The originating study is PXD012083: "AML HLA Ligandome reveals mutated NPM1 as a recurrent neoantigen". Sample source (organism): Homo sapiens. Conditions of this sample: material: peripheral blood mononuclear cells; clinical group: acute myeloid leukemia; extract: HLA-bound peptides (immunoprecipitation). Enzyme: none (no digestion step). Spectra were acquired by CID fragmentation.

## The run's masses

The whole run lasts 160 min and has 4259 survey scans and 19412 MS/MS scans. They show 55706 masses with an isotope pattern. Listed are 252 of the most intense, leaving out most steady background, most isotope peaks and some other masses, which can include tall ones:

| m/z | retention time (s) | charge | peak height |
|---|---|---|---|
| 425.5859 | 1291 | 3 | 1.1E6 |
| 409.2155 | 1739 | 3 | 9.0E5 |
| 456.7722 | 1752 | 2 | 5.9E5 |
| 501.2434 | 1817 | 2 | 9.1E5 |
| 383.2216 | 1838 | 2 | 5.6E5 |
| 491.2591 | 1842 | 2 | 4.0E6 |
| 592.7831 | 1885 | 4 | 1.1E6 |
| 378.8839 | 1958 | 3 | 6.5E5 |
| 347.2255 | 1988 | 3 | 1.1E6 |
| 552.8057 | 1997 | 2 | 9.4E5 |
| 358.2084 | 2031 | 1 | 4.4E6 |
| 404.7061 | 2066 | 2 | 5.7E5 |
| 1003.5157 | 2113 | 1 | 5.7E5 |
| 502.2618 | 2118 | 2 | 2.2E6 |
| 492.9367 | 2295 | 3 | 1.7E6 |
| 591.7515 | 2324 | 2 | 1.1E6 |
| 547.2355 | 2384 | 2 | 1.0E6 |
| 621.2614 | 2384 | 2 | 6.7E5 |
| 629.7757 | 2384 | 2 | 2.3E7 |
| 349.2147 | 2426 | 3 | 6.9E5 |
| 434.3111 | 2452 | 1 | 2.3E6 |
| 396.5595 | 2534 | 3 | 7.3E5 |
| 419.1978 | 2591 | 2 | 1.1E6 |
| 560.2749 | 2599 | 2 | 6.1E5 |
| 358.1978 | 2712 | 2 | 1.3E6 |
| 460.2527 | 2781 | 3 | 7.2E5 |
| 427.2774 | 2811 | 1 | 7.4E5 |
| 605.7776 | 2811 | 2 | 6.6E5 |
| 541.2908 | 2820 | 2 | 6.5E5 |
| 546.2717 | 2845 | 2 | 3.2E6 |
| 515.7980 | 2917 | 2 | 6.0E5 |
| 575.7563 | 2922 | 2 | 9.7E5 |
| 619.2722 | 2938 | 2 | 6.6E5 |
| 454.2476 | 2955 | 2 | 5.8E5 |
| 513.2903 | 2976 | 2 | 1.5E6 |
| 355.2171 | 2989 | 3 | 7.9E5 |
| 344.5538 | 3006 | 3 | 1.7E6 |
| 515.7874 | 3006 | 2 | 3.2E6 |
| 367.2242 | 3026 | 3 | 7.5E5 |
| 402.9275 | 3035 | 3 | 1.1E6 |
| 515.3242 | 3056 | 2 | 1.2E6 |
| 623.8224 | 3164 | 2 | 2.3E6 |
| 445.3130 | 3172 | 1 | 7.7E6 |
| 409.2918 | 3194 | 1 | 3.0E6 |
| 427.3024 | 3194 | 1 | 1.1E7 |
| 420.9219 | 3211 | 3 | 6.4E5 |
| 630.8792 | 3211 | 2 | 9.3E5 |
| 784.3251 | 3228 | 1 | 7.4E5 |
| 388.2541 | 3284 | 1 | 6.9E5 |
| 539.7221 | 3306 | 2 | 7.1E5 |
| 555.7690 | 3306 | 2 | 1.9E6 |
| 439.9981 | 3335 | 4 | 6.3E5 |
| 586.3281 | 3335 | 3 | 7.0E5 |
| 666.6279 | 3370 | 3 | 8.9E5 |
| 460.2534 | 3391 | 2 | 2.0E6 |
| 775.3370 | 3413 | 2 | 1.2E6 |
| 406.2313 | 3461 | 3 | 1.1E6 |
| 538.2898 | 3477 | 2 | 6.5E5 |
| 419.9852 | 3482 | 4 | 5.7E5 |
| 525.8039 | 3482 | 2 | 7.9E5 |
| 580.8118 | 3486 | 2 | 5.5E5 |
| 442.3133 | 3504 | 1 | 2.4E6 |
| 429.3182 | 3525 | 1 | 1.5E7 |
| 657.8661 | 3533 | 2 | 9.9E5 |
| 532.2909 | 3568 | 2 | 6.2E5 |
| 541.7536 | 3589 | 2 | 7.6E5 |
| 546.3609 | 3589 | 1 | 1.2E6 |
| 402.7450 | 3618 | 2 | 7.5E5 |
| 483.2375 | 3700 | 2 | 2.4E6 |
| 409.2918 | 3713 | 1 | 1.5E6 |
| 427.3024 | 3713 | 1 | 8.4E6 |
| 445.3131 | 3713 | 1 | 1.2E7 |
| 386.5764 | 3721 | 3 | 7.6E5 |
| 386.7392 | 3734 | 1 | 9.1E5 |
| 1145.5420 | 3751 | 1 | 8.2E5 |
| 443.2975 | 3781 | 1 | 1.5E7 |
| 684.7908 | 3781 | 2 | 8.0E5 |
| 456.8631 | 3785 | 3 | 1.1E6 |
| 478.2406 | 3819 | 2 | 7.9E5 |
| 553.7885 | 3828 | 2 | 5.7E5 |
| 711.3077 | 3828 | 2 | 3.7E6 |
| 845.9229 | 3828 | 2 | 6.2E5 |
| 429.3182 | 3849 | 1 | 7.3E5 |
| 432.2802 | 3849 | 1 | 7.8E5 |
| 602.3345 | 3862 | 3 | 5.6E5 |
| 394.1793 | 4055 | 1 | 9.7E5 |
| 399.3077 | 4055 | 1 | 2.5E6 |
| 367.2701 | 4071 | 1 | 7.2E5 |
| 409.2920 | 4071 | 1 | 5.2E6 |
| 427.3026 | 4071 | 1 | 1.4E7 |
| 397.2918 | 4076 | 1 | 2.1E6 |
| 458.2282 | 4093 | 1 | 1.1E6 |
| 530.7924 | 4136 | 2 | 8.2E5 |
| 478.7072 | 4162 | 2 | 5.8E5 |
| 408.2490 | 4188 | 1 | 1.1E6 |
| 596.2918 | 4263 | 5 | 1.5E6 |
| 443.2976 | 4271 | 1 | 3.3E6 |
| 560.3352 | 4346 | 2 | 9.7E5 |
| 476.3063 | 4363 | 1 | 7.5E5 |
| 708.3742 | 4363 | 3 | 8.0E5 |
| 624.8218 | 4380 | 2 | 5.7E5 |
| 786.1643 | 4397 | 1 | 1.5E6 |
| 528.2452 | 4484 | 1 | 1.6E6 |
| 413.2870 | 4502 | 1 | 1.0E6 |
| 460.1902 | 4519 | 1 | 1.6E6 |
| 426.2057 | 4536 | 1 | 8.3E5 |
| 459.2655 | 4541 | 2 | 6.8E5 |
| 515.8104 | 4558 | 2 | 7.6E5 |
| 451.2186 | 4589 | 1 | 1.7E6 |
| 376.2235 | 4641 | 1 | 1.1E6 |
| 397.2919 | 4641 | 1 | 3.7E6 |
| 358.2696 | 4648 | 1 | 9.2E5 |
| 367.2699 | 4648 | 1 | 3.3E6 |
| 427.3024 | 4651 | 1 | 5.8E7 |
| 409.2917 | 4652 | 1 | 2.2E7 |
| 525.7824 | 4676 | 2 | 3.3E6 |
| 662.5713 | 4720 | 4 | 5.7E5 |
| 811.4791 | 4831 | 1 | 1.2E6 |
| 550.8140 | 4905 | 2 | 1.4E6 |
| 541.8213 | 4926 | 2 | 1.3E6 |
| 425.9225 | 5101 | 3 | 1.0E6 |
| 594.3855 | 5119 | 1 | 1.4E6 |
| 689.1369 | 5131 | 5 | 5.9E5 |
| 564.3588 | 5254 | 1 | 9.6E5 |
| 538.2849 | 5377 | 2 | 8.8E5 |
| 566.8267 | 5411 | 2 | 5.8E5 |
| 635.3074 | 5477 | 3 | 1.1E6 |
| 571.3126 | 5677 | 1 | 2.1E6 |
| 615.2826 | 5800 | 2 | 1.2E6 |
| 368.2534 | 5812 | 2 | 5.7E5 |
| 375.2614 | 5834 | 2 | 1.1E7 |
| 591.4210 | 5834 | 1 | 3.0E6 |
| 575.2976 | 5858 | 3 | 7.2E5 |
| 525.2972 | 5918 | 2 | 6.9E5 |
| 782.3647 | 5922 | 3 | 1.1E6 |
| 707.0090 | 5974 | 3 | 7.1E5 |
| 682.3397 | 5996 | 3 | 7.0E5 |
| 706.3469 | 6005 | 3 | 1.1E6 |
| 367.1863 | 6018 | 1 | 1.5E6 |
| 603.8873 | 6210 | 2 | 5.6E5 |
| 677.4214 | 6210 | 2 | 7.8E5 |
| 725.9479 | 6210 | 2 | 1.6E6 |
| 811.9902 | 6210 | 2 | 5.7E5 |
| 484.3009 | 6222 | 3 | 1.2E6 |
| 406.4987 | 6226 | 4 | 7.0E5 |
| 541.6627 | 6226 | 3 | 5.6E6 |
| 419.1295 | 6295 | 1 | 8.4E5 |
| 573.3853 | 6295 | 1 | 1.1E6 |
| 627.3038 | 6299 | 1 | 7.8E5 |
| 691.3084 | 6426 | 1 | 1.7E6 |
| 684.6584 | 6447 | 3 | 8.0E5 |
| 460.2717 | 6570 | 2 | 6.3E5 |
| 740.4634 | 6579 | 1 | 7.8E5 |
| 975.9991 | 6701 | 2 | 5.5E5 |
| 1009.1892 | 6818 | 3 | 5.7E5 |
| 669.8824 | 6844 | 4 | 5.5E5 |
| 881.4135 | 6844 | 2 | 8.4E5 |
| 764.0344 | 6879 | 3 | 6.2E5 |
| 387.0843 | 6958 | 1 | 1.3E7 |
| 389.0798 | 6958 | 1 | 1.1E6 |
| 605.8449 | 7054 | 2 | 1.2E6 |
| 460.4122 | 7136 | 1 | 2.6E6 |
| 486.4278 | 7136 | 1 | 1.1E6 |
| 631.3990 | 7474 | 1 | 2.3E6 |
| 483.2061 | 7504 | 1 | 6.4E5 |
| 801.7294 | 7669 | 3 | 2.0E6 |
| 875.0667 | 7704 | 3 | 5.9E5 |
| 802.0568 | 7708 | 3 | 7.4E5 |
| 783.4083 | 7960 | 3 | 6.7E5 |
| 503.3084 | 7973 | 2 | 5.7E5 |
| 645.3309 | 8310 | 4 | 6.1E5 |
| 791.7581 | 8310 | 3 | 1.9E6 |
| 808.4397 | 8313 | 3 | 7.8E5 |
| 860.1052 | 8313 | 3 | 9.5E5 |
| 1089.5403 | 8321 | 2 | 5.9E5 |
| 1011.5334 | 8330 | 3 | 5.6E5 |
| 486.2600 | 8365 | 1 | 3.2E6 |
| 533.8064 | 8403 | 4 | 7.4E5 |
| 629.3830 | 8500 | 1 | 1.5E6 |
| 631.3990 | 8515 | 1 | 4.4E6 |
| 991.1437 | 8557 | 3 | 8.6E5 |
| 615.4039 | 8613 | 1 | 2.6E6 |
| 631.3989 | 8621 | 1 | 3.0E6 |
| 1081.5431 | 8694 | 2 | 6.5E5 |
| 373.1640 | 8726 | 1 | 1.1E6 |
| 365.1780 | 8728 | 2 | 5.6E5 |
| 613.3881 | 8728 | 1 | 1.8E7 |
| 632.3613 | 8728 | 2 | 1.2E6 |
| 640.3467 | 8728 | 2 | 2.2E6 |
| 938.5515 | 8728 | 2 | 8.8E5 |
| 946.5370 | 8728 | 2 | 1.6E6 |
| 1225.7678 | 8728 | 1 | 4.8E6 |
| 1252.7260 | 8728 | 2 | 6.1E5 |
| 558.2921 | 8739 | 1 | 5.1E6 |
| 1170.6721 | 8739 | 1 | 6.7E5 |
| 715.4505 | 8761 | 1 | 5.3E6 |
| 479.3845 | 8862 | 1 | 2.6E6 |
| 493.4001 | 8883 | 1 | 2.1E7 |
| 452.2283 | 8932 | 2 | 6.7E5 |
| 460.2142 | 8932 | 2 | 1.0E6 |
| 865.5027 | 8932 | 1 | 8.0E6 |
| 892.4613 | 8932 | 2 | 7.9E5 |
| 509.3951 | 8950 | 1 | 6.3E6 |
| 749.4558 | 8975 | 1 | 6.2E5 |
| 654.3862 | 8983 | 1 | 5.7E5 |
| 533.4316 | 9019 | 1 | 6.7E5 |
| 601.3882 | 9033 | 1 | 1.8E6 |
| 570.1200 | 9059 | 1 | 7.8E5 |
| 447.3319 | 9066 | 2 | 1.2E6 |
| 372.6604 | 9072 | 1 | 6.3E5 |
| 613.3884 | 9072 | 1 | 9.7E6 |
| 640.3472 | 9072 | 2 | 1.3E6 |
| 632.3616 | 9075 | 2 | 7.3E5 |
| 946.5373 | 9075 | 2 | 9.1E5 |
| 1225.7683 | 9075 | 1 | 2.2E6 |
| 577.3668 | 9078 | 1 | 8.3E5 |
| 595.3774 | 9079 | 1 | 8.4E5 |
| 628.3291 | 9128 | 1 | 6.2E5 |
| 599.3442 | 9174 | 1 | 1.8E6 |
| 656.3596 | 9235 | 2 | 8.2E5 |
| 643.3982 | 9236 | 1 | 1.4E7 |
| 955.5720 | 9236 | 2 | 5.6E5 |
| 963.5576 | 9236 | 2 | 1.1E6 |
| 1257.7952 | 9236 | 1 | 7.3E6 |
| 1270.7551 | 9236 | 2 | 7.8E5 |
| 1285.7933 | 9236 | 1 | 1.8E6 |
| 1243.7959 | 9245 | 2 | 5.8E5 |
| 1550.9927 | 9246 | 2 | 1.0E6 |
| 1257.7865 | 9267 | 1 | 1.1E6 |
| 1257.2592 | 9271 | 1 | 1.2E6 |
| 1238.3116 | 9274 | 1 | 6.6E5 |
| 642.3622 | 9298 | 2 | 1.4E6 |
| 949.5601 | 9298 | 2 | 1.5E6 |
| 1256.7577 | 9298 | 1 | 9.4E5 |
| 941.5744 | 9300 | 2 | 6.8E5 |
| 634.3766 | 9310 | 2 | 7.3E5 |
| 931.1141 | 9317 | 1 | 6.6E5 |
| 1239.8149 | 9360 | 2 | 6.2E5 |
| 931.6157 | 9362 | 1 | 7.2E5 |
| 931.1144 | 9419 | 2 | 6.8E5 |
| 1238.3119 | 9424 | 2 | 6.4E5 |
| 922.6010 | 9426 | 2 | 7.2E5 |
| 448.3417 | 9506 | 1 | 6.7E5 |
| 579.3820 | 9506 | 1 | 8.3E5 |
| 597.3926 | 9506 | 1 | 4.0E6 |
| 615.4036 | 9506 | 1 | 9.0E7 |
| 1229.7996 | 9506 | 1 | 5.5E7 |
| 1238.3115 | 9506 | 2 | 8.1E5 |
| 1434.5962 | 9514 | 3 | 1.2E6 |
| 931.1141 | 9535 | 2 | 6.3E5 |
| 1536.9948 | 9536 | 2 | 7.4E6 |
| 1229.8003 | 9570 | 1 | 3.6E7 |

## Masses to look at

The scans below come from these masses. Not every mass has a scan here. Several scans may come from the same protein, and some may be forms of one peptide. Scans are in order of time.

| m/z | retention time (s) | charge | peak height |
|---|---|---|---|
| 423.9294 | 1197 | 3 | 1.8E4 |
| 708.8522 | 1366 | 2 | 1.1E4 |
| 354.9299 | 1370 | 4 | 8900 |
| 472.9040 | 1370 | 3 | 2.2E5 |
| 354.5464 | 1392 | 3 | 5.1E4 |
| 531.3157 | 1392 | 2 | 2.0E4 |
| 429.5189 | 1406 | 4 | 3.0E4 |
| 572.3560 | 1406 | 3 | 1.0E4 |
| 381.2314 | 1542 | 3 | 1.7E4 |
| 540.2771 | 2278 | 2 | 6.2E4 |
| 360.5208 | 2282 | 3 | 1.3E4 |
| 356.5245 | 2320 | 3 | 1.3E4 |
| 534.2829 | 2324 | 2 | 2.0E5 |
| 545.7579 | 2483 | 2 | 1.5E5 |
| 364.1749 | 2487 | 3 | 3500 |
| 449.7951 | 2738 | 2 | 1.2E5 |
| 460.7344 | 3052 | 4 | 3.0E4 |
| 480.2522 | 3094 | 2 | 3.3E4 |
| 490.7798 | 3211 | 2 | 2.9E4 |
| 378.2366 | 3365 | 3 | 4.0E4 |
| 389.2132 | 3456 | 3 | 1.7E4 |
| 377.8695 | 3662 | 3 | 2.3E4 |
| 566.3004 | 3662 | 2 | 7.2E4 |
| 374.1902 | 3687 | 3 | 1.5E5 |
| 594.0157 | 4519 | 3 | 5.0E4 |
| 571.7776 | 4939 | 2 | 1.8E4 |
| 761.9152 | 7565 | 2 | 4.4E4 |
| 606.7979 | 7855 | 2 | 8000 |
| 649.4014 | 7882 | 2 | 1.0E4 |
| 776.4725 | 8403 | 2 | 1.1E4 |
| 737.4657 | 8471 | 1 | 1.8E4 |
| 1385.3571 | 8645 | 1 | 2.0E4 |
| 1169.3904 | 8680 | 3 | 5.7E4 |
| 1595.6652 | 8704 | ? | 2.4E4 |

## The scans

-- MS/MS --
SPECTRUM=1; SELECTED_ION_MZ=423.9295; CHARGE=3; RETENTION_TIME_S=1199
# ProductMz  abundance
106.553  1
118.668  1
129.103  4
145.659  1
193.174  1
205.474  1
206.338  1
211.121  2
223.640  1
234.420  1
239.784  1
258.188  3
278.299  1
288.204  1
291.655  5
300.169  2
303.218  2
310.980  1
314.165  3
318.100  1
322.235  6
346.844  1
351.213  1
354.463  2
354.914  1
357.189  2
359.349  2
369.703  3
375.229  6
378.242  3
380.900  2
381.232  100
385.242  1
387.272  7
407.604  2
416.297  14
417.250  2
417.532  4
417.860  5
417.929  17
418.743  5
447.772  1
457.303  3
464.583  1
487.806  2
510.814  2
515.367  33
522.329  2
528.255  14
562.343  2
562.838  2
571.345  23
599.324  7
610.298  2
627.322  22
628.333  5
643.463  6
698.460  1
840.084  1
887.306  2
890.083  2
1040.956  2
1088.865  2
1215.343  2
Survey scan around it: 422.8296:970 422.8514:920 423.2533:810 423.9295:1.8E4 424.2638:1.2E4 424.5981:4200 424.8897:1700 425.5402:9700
Leading candidate: AREGNVKVLRK (0.99)
Source protein: Ankyrin repeat and SOCS box protein 3 (ASB3, Q9Y575)
Annotation: 303.218 -> y2 +RK | 416.297 -> y3 +L | 515.367 -> y4 +V | 258.188 -> y4^2 | 643.463 -> y5 +K | 322.235 -> y5^2 | 457.303 -> y8^2 +GNV | 357.189 -> b3 +ARE | 528.255 -> b5 +GN | 627.322 -> b6 +V | 314.165 -> b6^2 | 562.343 -> b10^2 | 129.103 -> y1-18 | 211.121 -> b2-17 | 610.298 -> b6-17 | 369.703 -> b7-17^2 | 418.743 -> b8-18^2 | 599.324 -> a6 | 417.929 -> precursor-18^3

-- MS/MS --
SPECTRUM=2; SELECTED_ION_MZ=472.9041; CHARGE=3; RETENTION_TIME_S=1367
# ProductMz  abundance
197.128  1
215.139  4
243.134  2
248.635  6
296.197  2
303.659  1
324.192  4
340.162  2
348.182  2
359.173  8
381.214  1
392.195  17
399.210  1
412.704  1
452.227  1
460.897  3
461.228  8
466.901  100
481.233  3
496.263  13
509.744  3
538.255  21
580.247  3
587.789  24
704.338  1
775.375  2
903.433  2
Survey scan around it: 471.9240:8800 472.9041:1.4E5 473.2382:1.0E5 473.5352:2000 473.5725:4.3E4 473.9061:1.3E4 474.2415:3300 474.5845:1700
Leading candidate: EIVGGHEAQPHSR (0.99)
Source protein: Myeloblastin (PRTN3, P24158)
Annotation: 399.210 -> y3 +HSR | 496.263 -> y4 +P | 248.635 -> y4^2 | 348.182 -> y6^2 +AQ | 412.704 -> y7^2 +E | 481.233 -> y8^2 +H | 538.255 -> y10^2 +GG | 359.173 -> y10^3 | 587.789 -> y11^2 +V | 392.195 -> y11^3 | 243.134 -> b2 +EI | 461.228 -> b9^2 | 303.659 -> y5-18^2 | 324.192 -> b3-18 | 381.214 -> b4-18 | 704.338 -> b7-18 | 775.375 -> b8-18 | 903.433 -> b9-18 | 215.139 -> a2 | 466.901 -> precursor-18^3

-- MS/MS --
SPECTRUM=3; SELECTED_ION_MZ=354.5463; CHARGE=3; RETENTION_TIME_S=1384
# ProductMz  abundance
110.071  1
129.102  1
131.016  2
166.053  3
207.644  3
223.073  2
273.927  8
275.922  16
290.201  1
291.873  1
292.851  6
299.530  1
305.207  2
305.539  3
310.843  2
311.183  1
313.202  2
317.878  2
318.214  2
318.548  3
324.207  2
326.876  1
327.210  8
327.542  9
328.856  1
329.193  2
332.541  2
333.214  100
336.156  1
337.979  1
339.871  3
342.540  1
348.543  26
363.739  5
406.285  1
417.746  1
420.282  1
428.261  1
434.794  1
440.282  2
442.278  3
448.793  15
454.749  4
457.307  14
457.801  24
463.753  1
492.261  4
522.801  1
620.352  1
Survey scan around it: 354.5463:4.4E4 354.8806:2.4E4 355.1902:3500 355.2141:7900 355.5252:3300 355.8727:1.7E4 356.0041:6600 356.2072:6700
Leading candidate: ARTLKRLGM[+15.9949] (0.99)
Source protein: Lysozyme C (LYZ, P61626)
Annotation: 166.053 -> y1 +M[+15.9949] | 223.073 -> y2 +G | 336.156 -> y3 +L | 492.261 -> y4 +R | 620.352 -> y5 +K | 417.746 -> y7^2 +TL | 329.193 -> b3 +ART | 442.278 -> b4 +L | 363.739 -> b6^2 +KR | 420.282 -> b7^2 +L | 448.793 -> b8^2 +G | 428.261 -> y4-64 | 311.183 -> b3-18 | 440.282 -> b8-17^2 | 333.214 -> precursor-64^3 | 348.543 -> precursor-18^3

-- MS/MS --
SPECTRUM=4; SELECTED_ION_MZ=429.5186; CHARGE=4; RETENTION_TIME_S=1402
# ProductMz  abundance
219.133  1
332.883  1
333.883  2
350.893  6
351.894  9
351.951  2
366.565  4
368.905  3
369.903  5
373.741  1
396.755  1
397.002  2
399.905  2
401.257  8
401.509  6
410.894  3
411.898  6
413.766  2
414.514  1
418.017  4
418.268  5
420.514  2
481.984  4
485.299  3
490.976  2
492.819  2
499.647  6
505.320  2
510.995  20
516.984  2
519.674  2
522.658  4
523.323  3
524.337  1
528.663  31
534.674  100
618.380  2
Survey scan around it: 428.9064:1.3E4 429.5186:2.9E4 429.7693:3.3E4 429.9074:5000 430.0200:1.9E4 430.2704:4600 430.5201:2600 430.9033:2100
Leading candidate: [+42.0106]-AASAKKKNKKGKTISL (0.90)
Source protein: Eukaryotic translation initiation factor 4B (EIF4B, P23588)
Annotation: 219.133 -> y2 +SL | 618.380 -> y6 | 373.741 -> y7^2 +K | 481.984 -> y13^3 | 510.995 -> y14^3 +S | 534.674 -> y15^3 +A | 401.257 -> y15^4 | 485.299 -> b9^2 | 366.565 -> b10^3 +K | 499.647 -> b14^3 | 528.663 -> b15^3 +S | 401.509 -> y15^4 isotope

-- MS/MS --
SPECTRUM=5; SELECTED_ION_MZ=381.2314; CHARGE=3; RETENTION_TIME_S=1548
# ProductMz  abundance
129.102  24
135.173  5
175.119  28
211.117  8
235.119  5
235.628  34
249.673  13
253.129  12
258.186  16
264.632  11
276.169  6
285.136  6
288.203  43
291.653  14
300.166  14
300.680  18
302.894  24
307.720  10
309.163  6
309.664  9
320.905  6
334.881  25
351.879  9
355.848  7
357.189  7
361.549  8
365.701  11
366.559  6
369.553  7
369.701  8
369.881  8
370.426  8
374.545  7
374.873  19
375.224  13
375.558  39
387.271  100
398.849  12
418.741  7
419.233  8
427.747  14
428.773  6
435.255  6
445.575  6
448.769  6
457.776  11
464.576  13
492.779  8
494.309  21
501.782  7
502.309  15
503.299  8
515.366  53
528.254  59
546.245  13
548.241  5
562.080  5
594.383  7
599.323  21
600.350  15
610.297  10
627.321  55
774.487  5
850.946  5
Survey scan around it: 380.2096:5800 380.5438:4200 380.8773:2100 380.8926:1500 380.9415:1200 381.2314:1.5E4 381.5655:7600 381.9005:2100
Relative to scan 1, this peptide measures about 128.09 Da lighter. Recurring here: scan 1's b3, b5 and b6. Moved by the same mass, divided by the ion's charge: scan 1's y2 to 175.119 (y1 here), y3 to 288.203 (y2 here), y4 to 387.271 (y3 here), y5 to 515.366 (y4 here), y5^2 to 258.186 (y4^2 here).
Leading candidate: AREGNVKVLR (0.99)
Source protein: Ankyrin repeat and SOCS box protein 3 (ASB3, Q9Y575)
Annotation: 175.119 -> y1 +R | 288.203 -> y2 +L | 387.271 -> y3 +V | 515.366 -> y4 +K | 258.186 -> y4^2 | 307.720 -> y5^2 +V | 457.776 -> y8^2 +EGN | 357.189 -> b3 +ARE | 528.254 -> b5 +GN | 264.632 -> b5^2 | 627.321 -> b6 +V | 427.747 -> b8^2 +KV | 249.673 -> y4-17^2 | 448.769 -> y8-18^2 | 211.117 -> b2-17 | 610.297 -> b6-17 | 369.701 -> b7-17^2 | 418.741 -> b8-18^2 | 419.233 -> b8-17^2 | 599.323 -> a6 | 375.224 -> precursor-18^3 | 375.558 -> precursor-17^3

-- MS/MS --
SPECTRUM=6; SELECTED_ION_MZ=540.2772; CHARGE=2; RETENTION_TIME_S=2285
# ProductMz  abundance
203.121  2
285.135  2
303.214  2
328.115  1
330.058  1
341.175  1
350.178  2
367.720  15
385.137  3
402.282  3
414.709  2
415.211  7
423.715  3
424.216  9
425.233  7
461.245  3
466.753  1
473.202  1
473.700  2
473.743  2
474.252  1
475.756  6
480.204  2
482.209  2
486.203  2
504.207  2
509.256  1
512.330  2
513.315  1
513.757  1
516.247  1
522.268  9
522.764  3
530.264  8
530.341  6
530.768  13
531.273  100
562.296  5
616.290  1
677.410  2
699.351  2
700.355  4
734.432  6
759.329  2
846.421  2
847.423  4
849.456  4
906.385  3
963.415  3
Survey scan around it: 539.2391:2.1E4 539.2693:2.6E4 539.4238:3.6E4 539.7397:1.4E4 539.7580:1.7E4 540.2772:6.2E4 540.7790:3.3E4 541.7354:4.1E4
Leading candidate: ETDGFQVKR (0.99)
Source protein: SWI/SNF-related matrix-associated actin-dependent regulator of chromatin subfamily D member 1 (SMARCD1, Q96GM5) (or a close relative)
Annotation: 303.214 -> y2 +KR | 402.282 -> y3 +V | 530.341 -> y4 +Q | 677.410 -> y5 +F | 734.432 -> y6 +G | 367.720 -> y6^2 | 849.456 -> y7 +D | 425.233 -> y7^2 | 475.756 -> y8^2 +T | 512.330 -> y4-18 | 513.315 -> y4-17 | 466.753 -> y8-18^2 | 328.115 -> b3-18 | 385.137 -> b4-18 | 759.329 -> b7-18 | 531.273 -> precursor-18^2

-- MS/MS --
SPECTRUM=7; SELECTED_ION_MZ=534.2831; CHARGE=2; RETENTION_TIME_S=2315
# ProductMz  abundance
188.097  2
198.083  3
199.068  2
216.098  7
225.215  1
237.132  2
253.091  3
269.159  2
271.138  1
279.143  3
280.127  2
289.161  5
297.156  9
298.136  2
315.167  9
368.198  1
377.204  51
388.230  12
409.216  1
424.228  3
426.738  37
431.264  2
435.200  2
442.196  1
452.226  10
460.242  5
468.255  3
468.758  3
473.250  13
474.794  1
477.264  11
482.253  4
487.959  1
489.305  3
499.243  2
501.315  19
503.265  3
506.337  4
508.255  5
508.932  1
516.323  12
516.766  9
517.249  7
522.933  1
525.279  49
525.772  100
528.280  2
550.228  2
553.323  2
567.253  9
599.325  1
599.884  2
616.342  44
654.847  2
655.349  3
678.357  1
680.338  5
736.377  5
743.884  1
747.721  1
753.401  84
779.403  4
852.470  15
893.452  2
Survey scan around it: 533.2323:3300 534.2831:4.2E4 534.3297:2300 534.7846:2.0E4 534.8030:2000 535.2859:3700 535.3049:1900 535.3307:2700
Leading candidate: NTVHDIVNR (0.99)
Source protein: Cleavage and polyadenylation specificity factor subunit 3 (CPSF3, Q9UKF6)
Annotation: 289.161 -> y2 +NR | 388.230 -> y3 +V | 501.315 -> y4 +I | 616.342 -> y5 +D | 753.401 -> y6 +H | 377.204 -> y6^2 | 852.470 -> y7 +V | 426.738 -> y7^2 | 477.264 -> y8^2 +T | 216.098 -> b2 +NT | 315.167 -> b3 +V | 452.226 -> b4 +H | 567.253 -> b5 +D | 680.338 -> b6 +I | 779.403 -> b7 +V | 893.452 -> b8 +N | 736.377 -> y6-17 | 368.198 -> y6-18^2 | 468.255 -> y8-18^2 | 297.156 -> b3-18 | 298.136 -> b3-17 | 435.200 -> b4-17 | 550.228 -> b5-17 | 424.228 -> a4 | 525.279 -> precursor-18^2 | 525.772 -> precursor-17^2 | 253.091 -> internal HD | 468.758 -> y8-18^2 isotope

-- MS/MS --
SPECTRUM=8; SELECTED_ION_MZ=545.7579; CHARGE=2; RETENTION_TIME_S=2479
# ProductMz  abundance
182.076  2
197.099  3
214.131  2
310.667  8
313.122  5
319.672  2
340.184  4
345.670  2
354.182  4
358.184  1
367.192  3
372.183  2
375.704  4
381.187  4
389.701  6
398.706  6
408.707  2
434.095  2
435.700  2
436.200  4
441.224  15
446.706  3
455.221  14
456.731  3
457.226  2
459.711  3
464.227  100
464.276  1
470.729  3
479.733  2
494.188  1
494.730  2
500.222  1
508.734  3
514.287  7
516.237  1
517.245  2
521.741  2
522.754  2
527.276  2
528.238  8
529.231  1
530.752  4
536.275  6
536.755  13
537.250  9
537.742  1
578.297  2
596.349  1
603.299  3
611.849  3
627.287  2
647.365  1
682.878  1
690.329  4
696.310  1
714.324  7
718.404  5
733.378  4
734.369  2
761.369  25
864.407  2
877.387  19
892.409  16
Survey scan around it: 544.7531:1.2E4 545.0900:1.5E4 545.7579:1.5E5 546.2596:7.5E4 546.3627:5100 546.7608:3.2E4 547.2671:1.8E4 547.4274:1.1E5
Leading candidate: GRYSRSAMY (0.99)
Source protein: Large ribosomal subunit protein eL6 (RPL6, Q02878)
Annotation: 313.122 -> y2 +MY | 627.287 -> y5 +RSA | 714.324 -> y6 +S | 877.387 -> y7 +Y | 517.245 -> y8^2 +R | 214.131 -> b2 +GR | 464.227 -> b4 +YS | 310.667 -> b5^2 +R | 354.182 -> b6^2 +S | 389.701 -> b7^2 +A | 455.221 -> b8^2 +M | 696.310 -> y6-18 | 508.734 -> y8-17^2 | 603.299 -> b5-17 | 690.329 -> b6-17 | 345.670 -> b6-17^2 | 761.369 -> b7-17 | 381.187 -> b7-17^2 | 892.409 -> b8-17 | 446.706 -> b8-17^2 | 536.755 -> precursor-18^2 | 537.250 -> precursor-17^2

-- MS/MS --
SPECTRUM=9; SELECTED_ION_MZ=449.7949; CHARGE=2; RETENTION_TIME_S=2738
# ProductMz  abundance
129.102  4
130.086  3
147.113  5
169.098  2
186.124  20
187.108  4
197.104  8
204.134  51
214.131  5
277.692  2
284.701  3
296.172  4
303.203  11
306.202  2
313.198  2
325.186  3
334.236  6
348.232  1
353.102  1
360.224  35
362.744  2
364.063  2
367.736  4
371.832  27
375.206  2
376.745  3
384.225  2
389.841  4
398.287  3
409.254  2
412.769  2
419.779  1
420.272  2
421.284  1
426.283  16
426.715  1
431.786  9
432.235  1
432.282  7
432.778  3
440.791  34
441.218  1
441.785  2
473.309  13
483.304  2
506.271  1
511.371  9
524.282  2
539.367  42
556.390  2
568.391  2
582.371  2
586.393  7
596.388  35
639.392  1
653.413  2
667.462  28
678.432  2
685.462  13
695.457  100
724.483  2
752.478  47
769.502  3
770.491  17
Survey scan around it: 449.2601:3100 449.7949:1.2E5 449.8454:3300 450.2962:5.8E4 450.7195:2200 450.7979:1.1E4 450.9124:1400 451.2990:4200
Leading candidate: GRVLIGVGK (0.99)
Source protein: Splicing factor 3B subunit 3 (SF3B3, Q15393)
Annotation: 147.113 -> y1 +K | 204.134 -> y2 +G | 303.203 -> y3 +V | 360.224 -> y4 +G | 473.309 -> y5 +I | 586.393 -> y6 +L | 685.462 -> y7 +V | 421.284 -> y8^2 +R | 214.131 -> b2 +GR | 313.198 -> b3 +V | 426.283 -> b4 +L | 539.367 -> b5 +I | 596.388 -> b6 +G | 695.457 -> b7 +V | 348.232 -> b7^2 | 752.478 -> b8 +G | 376.745 -> b8^2 | 129.102 -> y1-18 | 130.086 -> y1-17 | 186.124 -> y2-18 | 187.108 -> y2-17 | 412.769 -> y8-17^2 | 197.104 -> b2-17 | 296.172 -> b3-17 | 409.254 -> b4-17 | 678.432 -> b7-17 | 367.736 -> b8-18^2 | 398.287 -> a4 | 511.371 -> a5 | 568.391 -> a6 | 667.462 -> a7 | 724.483 -> a8 | 440.791 -> precursor-18^2

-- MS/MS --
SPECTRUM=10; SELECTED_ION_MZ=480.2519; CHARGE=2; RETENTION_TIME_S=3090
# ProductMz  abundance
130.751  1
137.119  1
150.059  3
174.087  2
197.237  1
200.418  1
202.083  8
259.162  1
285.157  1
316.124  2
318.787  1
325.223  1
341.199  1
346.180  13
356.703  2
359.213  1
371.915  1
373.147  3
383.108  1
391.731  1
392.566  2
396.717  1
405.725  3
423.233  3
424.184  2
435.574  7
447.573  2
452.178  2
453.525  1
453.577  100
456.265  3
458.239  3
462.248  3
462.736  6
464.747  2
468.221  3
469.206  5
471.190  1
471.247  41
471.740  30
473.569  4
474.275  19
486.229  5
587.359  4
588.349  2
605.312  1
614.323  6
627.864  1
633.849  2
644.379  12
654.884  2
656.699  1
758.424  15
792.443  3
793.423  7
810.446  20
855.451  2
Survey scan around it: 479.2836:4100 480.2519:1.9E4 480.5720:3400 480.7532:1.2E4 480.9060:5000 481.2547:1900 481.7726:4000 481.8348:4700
Leading candidate: NSNGIKPVM (0.99)
Source protein: Deoxynucleoside triphosphate triphosphohydrolase SAMHD1 (SAMHD1, Q9Y3Z3)
Annotation: 150.059 -> y1 +M | 346.180 -> y3 +PV | 474.275 -> y4 +K | 587.359 -> y5 +I | 644.379 -> y6 +G | 758.424 -> y7 +N | 423.233 -> y8^2 +S | 202.083 -> b2 +NS | 316.124 -> b3 +N | 373.147 -> b4 +G | 486.229 -> b5 +I | 614.323 -> b6 +K | 810.446 -> b8 +PV | 405.725 -> b8^2 | 456.265 -> y4-18 | 468.221 -> b5-18 | 469.206 -> b5-17 | 792.443 -> b8-18 | 793.423 -> b8-17 | 396.717 -> b8-18^2 | 174.087 -> a2 | 458.239 -> a5 | 471.247 -> precursor-18^2 | 471.740 -> precursor-17^2 | 285.157 -> internal NGI | 325.223 -> internal KPV

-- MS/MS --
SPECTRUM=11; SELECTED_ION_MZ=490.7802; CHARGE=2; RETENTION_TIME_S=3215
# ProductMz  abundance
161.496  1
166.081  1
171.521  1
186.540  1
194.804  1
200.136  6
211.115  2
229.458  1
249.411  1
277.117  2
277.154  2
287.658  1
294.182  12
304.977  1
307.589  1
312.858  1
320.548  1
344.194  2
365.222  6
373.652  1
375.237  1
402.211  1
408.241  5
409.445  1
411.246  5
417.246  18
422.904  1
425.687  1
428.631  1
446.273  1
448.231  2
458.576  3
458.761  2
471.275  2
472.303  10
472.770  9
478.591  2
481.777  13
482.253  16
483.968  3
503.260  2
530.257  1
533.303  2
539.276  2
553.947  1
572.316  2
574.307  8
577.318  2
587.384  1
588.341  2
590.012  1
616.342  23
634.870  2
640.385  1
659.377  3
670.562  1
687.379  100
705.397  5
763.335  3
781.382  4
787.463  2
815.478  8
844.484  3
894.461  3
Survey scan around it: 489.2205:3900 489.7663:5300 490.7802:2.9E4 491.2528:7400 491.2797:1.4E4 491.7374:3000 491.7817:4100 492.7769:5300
Leading candidate: SRASTLAKF (0.95)
Source protein: 3-hydroxy-3-methylglutaryl-coenzyme A reductase (HMGCR, P04035)
Annotation: 294.182 -> y2 +KF | 365.222 -> y3 +A | 402.211 -> b4 | 503.260 -> b5 +T | 616.342 -> b6 +L | 687.379 -> b7 +A | 344.194 -> b7^2 | 815.478 -> b8 +K | 408.241 -> b8^2 | 277.154 -> y2-17 | 481.777 -> precursor-18^2

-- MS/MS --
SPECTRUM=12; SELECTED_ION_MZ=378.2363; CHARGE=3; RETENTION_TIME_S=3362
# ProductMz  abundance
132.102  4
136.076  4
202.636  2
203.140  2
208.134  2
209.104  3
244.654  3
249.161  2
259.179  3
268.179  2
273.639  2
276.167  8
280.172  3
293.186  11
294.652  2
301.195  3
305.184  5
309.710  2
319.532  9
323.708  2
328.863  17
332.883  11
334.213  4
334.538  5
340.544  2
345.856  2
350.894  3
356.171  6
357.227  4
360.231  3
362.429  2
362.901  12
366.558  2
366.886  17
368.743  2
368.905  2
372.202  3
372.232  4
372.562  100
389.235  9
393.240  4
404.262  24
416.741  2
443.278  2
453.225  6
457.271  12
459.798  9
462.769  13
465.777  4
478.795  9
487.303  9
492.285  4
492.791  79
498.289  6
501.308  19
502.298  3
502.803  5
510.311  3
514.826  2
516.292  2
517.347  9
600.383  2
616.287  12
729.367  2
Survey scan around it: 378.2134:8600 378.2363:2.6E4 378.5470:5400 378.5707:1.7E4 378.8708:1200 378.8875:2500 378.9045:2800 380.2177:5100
Leading candidate: KRTFLRQAL (0.95)
Source protein: 26S proteasome non-ATPase regulatory subunit 11 (PSMD11, O00231)
Annotation: 132.102 -> y1 +L | 203.140 -> y2 +A | 487.303 -> y4 +RQ | 600.383 -> y5 +L | 502.803 -> y8^2 +RTF | 323.708 -> b5^2 | 465.777 -> b7^2 +RQ | 501.308 -> b8^2 +A | 268.179 -> b2-17 | 516.292 -> b4-17 | 393.240 -> b6-17^2 | 457.271 -> b7-17^2 | 492.791 -> b8-17^2 | 372.232 -> precursor-18^3 | 372.562 -> precursor-17^3

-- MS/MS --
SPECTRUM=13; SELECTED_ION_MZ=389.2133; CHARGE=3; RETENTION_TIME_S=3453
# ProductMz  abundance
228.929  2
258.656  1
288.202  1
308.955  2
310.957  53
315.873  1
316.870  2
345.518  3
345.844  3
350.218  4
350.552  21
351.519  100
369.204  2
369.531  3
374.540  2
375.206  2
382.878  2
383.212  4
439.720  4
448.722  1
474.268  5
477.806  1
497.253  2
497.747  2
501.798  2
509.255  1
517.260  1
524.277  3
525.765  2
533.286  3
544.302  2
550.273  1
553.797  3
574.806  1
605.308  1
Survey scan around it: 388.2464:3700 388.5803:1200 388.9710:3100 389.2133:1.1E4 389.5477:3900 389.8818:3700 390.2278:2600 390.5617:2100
Leading candidate: RRFTMGERI (0.90)
Source protein: Class E basic helix-loop-helix protein 40 (BHLHE40, O14503)
Annotation: 288.202 -> y2 +RI | 474.268 -> y4 +GE | 605.308 -> y5 +M | 439.720 -> b7^2 | 544.302 -> b4-17 | 509.255 -> b8-17^2 | 383.212 -> precursor-18^3

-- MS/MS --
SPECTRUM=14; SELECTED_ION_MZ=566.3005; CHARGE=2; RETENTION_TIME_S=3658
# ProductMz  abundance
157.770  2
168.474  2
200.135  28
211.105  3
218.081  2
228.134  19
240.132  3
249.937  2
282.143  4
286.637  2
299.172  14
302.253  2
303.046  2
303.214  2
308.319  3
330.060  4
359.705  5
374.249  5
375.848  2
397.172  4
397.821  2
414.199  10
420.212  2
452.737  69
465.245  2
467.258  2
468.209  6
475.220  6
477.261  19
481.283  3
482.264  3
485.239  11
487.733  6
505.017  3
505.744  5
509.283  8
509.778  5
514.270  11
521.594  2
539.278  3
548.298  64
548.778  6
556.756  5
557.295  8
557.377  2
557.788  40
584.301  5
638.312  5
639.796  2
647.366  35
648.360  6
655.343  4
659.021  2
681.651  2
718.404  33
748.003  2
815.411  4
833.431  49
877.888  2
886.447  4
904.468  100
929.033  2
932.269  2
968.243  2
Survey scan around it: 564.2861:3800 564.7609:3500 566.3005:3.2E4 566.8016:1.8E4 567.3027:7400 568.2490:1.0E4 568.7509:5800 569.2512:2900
Leading candidate: NIADAVACAKR (0.99)
Source protein: Lysozyme C (LYZ, P61626)
Annotation: 303.214 -> y2 +KR | 374.249 -> y3 +A | 477.261 -> y4 +C | 548.298 -> y5 +A | 647.366 -> y6 +V | 718.404 -> y7 +A | 359.705 -> y7^2 | 833.431 -> y8 +D | 904.468 -> y9 +A | 452.737 -> y9^2 | 509.283 -> y10^2 +I | 228.134 -> b2 +NI | 299.172 -> b3 +A | 414.199 -> b4 +D | 485.239 -> b5 +A | 584.301 -> b6 +V | 655.343 -> b7 +A | 211.105 -> b2-17 | 282.143 -> b3-17 | 397.172 -> b4-17 | 468.209 -> b5-17 | 638.312 -> b7-17 | 557.295 -> precursor-18^2 | 557.788 -> precursor-17^2

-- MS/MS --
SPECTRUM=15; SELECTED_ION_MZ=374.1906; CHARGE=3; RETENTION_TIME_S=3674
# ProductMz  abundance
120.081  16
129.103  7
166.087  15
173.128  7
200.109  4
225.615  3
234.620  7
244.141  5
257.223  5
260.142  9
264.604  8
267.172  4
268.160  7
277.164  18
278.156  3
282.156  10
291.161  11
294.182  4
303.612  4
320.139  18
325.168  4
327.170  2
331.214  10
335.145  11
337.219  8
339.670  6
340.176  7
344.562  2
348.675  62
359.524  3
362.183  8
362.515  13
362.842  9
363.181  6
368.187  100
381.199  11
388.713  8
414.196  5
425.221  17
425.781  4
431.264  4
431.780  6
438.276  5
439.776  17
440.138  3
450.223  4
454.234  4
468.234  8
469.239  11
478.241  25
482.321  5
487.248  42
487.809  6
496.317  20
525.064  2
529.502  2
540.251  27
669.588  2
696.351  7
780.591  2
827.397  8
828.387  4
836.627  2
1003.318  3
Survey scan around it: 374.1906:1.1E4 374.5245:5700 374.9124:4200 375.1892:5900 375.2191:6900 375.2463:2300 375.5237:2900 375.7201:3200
Leading candidate: SRHSLDMKF (0.99)
Source protein: Hypoxia-inducible factor 1-alpha (HIF1A, Q16665) (or a close relative)
Annotation: 166.087 -> y1 +F | 294.182 -> y2 +K | 425.221 -> y3 +M | 540.251 -> y4 +D | 327.170 -> y5^2 +L | 244.141 -> b2 +SR | 381.199 -> b3 +H | 468.234 -> b4 +S | 234.620 -> b4^2 | 291.161 -> b5^2 +L | 696.351 -> b6 +D | 348.675 -> b6^2 | 414.196 -> b7^2 +M | 478.241 -> b8^2 +K | 450.223 -> b4-18 | 225.615 -> b4-18^2 | 282.156 -> b5-18^2 | 339.670 -> b6-18^2 | 469.239 -> b8-18^2 | 368.187 -> precursor-18^3 | 260.142 -> internal MK | 120.081 -> imm. F

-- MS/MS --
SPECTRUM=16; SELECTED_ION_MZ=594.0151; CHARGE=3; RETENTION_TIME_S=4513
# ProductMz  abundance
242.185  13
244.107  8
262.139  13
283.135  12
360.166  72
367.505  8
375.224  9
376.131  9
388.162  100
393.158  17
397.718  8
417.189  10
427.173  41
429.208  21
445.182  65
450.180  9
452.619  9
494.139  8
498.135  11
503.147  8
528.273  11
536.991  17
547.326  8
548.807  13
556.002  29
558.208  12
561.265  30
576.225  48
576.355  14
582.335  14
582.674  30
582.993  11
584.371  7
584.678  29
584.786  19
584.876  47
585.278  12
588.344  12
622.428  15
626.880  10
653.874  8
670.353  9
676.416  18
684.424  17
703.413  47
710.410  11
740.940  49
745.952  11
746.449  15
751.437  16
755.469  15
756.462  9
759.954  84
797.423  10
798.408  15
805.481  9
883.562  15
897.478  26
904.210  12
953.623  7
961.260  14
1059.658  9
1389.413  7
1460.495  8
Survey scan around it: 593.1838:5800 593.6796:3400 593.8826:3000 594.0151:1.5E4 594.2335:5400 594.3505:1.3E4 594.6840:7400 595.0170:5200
Leading candidate: NGKEVAAQVKAPLVLKD (0.99)
Source protein: Parkinson disease protein 7 (PARK7, Q99497)
Annotation: 262.139 -> y2 +KD | 375.224 -> y3 +L | 684.424 -> y6 +PLV | 755.469 -> y7 +A | 883.562 -> y8 +K | 626.880 -> y12^2 | 676.416 -> y13^2 +V | 740.940 -> y14^2 +E | 536.991 -> y15^3 +K | 556.002 -> y16^3 +G | 429.208 -> b4 | 528.273 -> b5 +V | 670.353 -> b7 +AA | 798.408 -> b8 +Q | 897.478 -> b9 +V | 548.807 -> b11^2 +KA | 653.874 -> b13^2 +PL | 703.413 -> b14^2 +V | 759.954 -> b15^2 +L | 547.326 -> y10-17^2 | 283.135 -> b3-17 | 751.437 -> b15-17^2 | 588.344 -> precursor-17^3

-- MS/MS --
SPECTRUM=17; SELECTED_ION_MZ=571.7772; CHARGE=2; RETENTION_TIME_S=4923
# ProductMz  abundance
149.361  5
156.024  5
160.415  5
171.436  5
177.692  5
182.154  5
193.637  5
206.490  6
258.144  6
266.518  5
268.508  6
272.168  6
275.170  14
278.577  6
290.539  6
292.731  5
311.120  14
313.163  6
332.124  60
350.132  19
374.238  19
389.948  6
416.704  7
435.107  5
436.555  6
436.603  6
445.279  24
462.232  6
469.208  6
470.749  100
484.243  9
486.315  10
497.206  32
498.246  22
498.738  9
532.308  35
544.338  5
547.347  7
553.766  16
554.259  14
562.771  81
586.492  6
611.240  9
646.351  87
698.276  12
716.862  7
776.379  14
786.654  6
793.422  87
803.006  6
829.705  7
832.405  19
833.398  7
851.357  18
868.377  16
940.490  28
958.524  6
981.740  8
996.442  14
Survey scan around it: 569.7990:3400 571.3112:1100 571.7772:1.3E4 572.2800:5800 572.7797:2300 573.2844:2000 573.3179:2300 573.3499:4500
Leading candidate: DSFFNSAVQK (0.99)
Source protein: Dolichyl-diphosphooligosaccharide--protein glycosyltransferase 48 kDa subunit (DDOST, P39656)
Annotation: 275.170 -> y2 +QK | 374.238 -> y3 +V | 445.279 -> y4 +A | 532.308 -> y5 +S | 646.351 -> y6 +N | 793.422 -> y7 +F | 940.490 -> y8 +F | 470.749 -> y8^2 | 350.132 -> b3 +DSF | 497.206 -> b4 +F | 611.240 -> b5 +N | 698.276 -> b6 +S | 868.377 -> b8 +AV | 996.442 -> b9 +Q | 258.144 -> y2-17 | 776.379 -> y7-17 | 462.232 -> y8-17^2 | 332.124 -> b3-18 | 851.357 -> b8-17 | 469.208 -> a4 | 562.771 -> precursor-18^2

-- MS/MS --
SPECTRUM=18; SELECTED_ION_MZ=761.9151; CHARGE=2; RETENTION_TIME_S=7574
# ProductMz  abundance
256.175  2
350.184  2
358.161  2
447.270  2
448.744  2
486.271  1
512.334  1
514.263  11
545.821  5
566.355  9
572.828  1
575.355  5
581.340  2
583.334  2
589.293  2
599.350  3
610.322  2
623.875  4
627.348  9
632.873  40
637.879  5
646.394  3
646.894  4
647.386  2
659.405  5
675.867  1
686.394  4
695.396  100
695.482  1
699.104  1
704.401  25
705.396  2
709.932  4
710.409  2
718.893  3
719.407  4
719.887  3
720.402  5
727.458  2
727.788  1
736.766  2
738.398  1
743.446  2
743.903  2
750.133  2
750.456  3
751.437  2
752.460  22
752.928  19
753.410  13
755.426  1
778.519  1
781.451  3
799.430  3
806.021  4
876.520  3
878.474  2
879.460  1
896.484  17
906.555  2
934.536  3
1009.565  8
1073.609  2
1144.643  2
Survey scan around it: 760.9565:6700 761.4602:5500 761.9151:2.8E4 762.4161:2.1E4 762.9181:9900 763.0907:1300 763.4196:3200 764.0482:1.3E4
Leading candidate: [+42.0106]-SEVRLPPLRALDD (0.99)
Source protein: PRA1 family protein 2 (PRAF2, O60831)
Annotation: 589.293 -> y5 | 799.430 -> y7 +PL | 896.484 -> y8 +P | 448.744 -> y8^2 | 1009.565 -> y9 +L | 583.334 -> y10^2 +R | 632.873 -> y11^2 +V | 358.161 -> b3 +[+42.0106]-SEV | 514.263 -> b4 +R | 627.348 -> b5 +L | 934.536 -> b8 +PPL | 545.821 -> b9^2 +R | 581.340 -> b10^2 +A | 637.879 -> b11^2 +L | 695.396 -> b12^2 +D | 878.474 -> y8-18 | 879.460 -> y8-17 | 610.322 -> b5-17 | 1073.609 -> b9-17 | 1144.643 -> b10-17 | 572.828 -> b10-17^2 | 686.394 -> b12-18^2 | 599.350 -> a5 | 256.175 -> internal VR

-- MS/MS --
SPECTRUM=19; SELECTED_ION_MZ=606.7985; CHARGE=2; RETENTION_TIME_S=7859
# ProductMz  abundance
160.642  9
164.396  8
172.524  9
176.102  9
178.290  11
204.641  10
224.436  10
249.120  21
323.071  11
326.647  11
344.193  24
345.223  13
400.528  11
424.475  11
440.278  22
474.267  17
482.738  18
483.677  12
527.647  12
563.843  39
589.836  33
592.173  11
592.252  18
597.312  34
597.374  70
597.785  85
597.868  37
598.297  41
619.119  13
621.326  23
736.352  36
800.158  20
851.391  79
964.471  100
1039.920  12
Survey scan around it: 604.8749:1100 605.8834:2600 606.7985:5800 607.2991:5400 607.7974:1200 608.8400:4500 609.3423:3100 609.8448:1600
Leading candidate: FTIDDFEIGR (0.99)
Source protein: Aurora kinase B (AURKB, Q96GD4)
Annotation: 345.223 -> y3 +IGR | 474.267 -> y4 +E | 621.326 -> y5 +F | 736.352 -> y6 +D | 851.391 -> y7 +D | 964.471 -> y8 +I | 482.738 -> y8^2 | 249.120 -> b2 +FT | 592.252 -> b5 +IDD | 344.193 -> b3-18 | 597.785 -> precursor-18^2

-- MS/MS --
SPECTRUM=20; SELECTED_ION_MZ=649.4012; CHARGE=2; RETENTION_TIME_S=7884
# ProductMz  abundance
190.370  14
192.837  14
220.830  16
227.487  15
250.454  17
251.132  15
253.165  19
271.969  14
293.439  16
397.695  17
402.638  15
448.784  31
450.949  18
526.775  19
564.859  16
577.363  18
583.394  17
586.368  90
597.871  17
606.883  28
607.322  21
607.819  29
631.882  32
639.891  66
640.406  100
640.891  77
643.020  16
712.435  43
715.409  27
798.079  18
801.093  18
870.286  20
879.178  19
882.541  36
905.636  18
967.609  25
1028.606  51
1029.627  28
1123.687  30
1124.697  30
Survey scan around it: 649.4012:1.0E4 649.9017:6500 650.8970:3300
Leading candidate: LRSLLEGLLQR (0.99)
Source protein: Beta-adrenergic receptor kinase 1 (GRK2, P25098)
Annotation: 586.368 -> y5 | 715.409 -> y6 +E | 1028.606 -> y9 +SLL | 583.394 -> b5 | 712.435 -> b6 +E | 882.541 -> b8 +GL | 1123.687 -> b10 +LQ | 253.165 -> b2-17 | 640.891 -> precursor-17^2 | 1124.697 -> b10 isotope

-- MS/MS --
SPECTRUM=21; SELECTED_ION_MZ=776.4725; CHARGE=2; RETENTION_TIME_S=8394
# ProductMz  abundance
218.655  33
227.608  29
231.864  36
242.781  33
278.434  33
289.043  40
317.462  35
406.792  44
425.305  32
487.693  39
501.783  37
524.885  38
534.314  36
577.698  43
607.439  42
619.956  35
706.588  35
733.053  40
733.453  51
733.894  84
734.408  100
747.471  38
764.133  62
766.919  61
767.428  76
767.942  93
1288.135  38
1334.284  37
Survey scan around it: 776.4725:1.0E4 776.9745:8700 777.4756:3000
Leading candidate: not identified

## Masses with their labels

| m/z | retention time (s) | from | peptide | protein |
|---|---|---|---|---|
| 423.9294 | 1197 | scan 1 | AREGNVKVLRK | ASB3 |
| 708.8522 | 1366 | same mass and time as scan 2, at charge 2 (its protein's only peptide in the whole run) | EIVGGHEAQPHSR | PRTN3 (rests on one peptide) |
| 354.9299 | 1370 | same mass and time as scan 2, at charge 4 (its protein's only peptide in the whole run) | EIVGGHEAQPHSR | PRTN3 (rests on one peptide) |
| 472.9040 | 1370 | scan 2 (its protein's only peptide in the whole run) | EIVGGHEAQPHSR | PRTN3 (rests on one peptide) |
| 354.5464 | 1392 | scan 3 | ARTLKRLGM[+15.9949] | LYZ |
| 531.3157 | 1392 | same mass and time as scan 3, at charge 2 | ARTLKRLGM[+15.9949] | LYZ |
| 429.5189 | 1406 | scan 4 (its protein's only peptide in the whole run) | [+42.0106]-AASAKKKNKKGKTISL | EIF4B (rests on one peptide) |
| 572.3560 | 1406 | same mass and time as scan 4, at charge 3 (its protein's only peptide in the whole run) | [+42.0106]-AASAKKKNKKGKTISL | EIF4B (rests on one peptide) |
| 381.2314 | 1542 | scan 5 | AREGNVKVLR | ASB3 |
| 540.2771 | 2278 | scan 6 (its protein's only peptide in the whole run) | ETDGFQVKR | SMARCD1 (or a close relative) (rests on one peptide) |
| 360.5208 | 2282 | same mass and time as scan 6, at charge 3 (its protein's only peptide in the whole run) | ETDGFQVKR | SMARCD1 (or a close relative) (rests on one peptide) |
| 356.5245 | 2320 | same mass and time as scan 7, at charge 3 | NTVHDIVNR | CPSF3 |
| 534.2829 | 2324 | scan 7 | NTVHDIVNR | CPSF3 |
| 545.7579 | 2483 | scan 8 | GRYSRSAMY | RPL6 |
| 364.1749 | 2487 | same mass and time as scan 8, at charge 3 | GRYSRSAMY | RPL6 |
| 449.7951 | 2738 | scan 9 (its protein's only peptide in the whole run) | GRVLIGVGK | SF3B3 (rests on one peptide) |
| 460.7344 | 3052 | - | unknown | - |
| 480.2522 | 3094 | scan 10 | NSNGIKPVM | SAMHD1 |
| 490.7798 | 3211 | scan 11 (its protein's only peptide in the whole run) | SRASTLAKF | HMGCR (rests on one peptide) |
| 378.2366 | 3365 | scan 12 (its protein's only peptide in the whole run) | KRTFLRQAL | PSMD11 (rests on one peptide) |
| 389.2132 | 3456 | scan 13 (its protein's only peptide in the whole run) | RRFTMGERI | BHLHE40 (rests on one peptide) |
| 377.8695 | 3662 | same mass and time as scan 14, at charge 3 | NIADAVACAKR | LYZ |
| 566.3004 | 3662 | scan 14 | NIADAVACAKR | LYZ |
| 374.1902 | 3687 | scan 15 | SRHSLDMKF | HIF1A (or a close relative) |
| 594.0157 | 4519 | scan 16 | NGKEVAAQVKAPLVLKD | PARK7 |
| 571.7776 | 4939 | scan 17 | DSFFNSAVQK | DDOST |
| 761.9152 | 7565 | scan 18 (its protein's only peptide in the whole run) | [+42.0106]-SEVRLPPLRALDD | PRAF2 (rests on one peptide) |
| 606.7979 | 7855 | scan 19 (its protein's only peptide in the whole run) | FTIDDFEIGR | AURKB (rests on one peptide) |
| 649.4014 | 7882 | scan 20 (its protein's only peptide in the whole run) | LRSLLEGLLQR | GRK2 (rests on one peptide) |
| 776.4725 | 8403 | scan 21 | unknown | - |
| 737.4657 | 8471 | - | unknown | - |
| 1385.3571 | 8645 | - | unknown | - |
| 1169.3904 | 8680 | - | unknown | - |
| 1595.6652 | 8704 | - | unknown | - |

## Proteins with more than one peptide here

- Scans 1 and 5: 2 peptides of Ankyrin repeat and SOCS box protein 3 (ASB3, Q9Y575). These scans cover residues 18-28 of its 518 residues.
- Scans 3 and 14: 2 peptides of Lysozyme C (LYZ, P61626). These scans cover residues 27-35 and 106-116 of its 148 residues.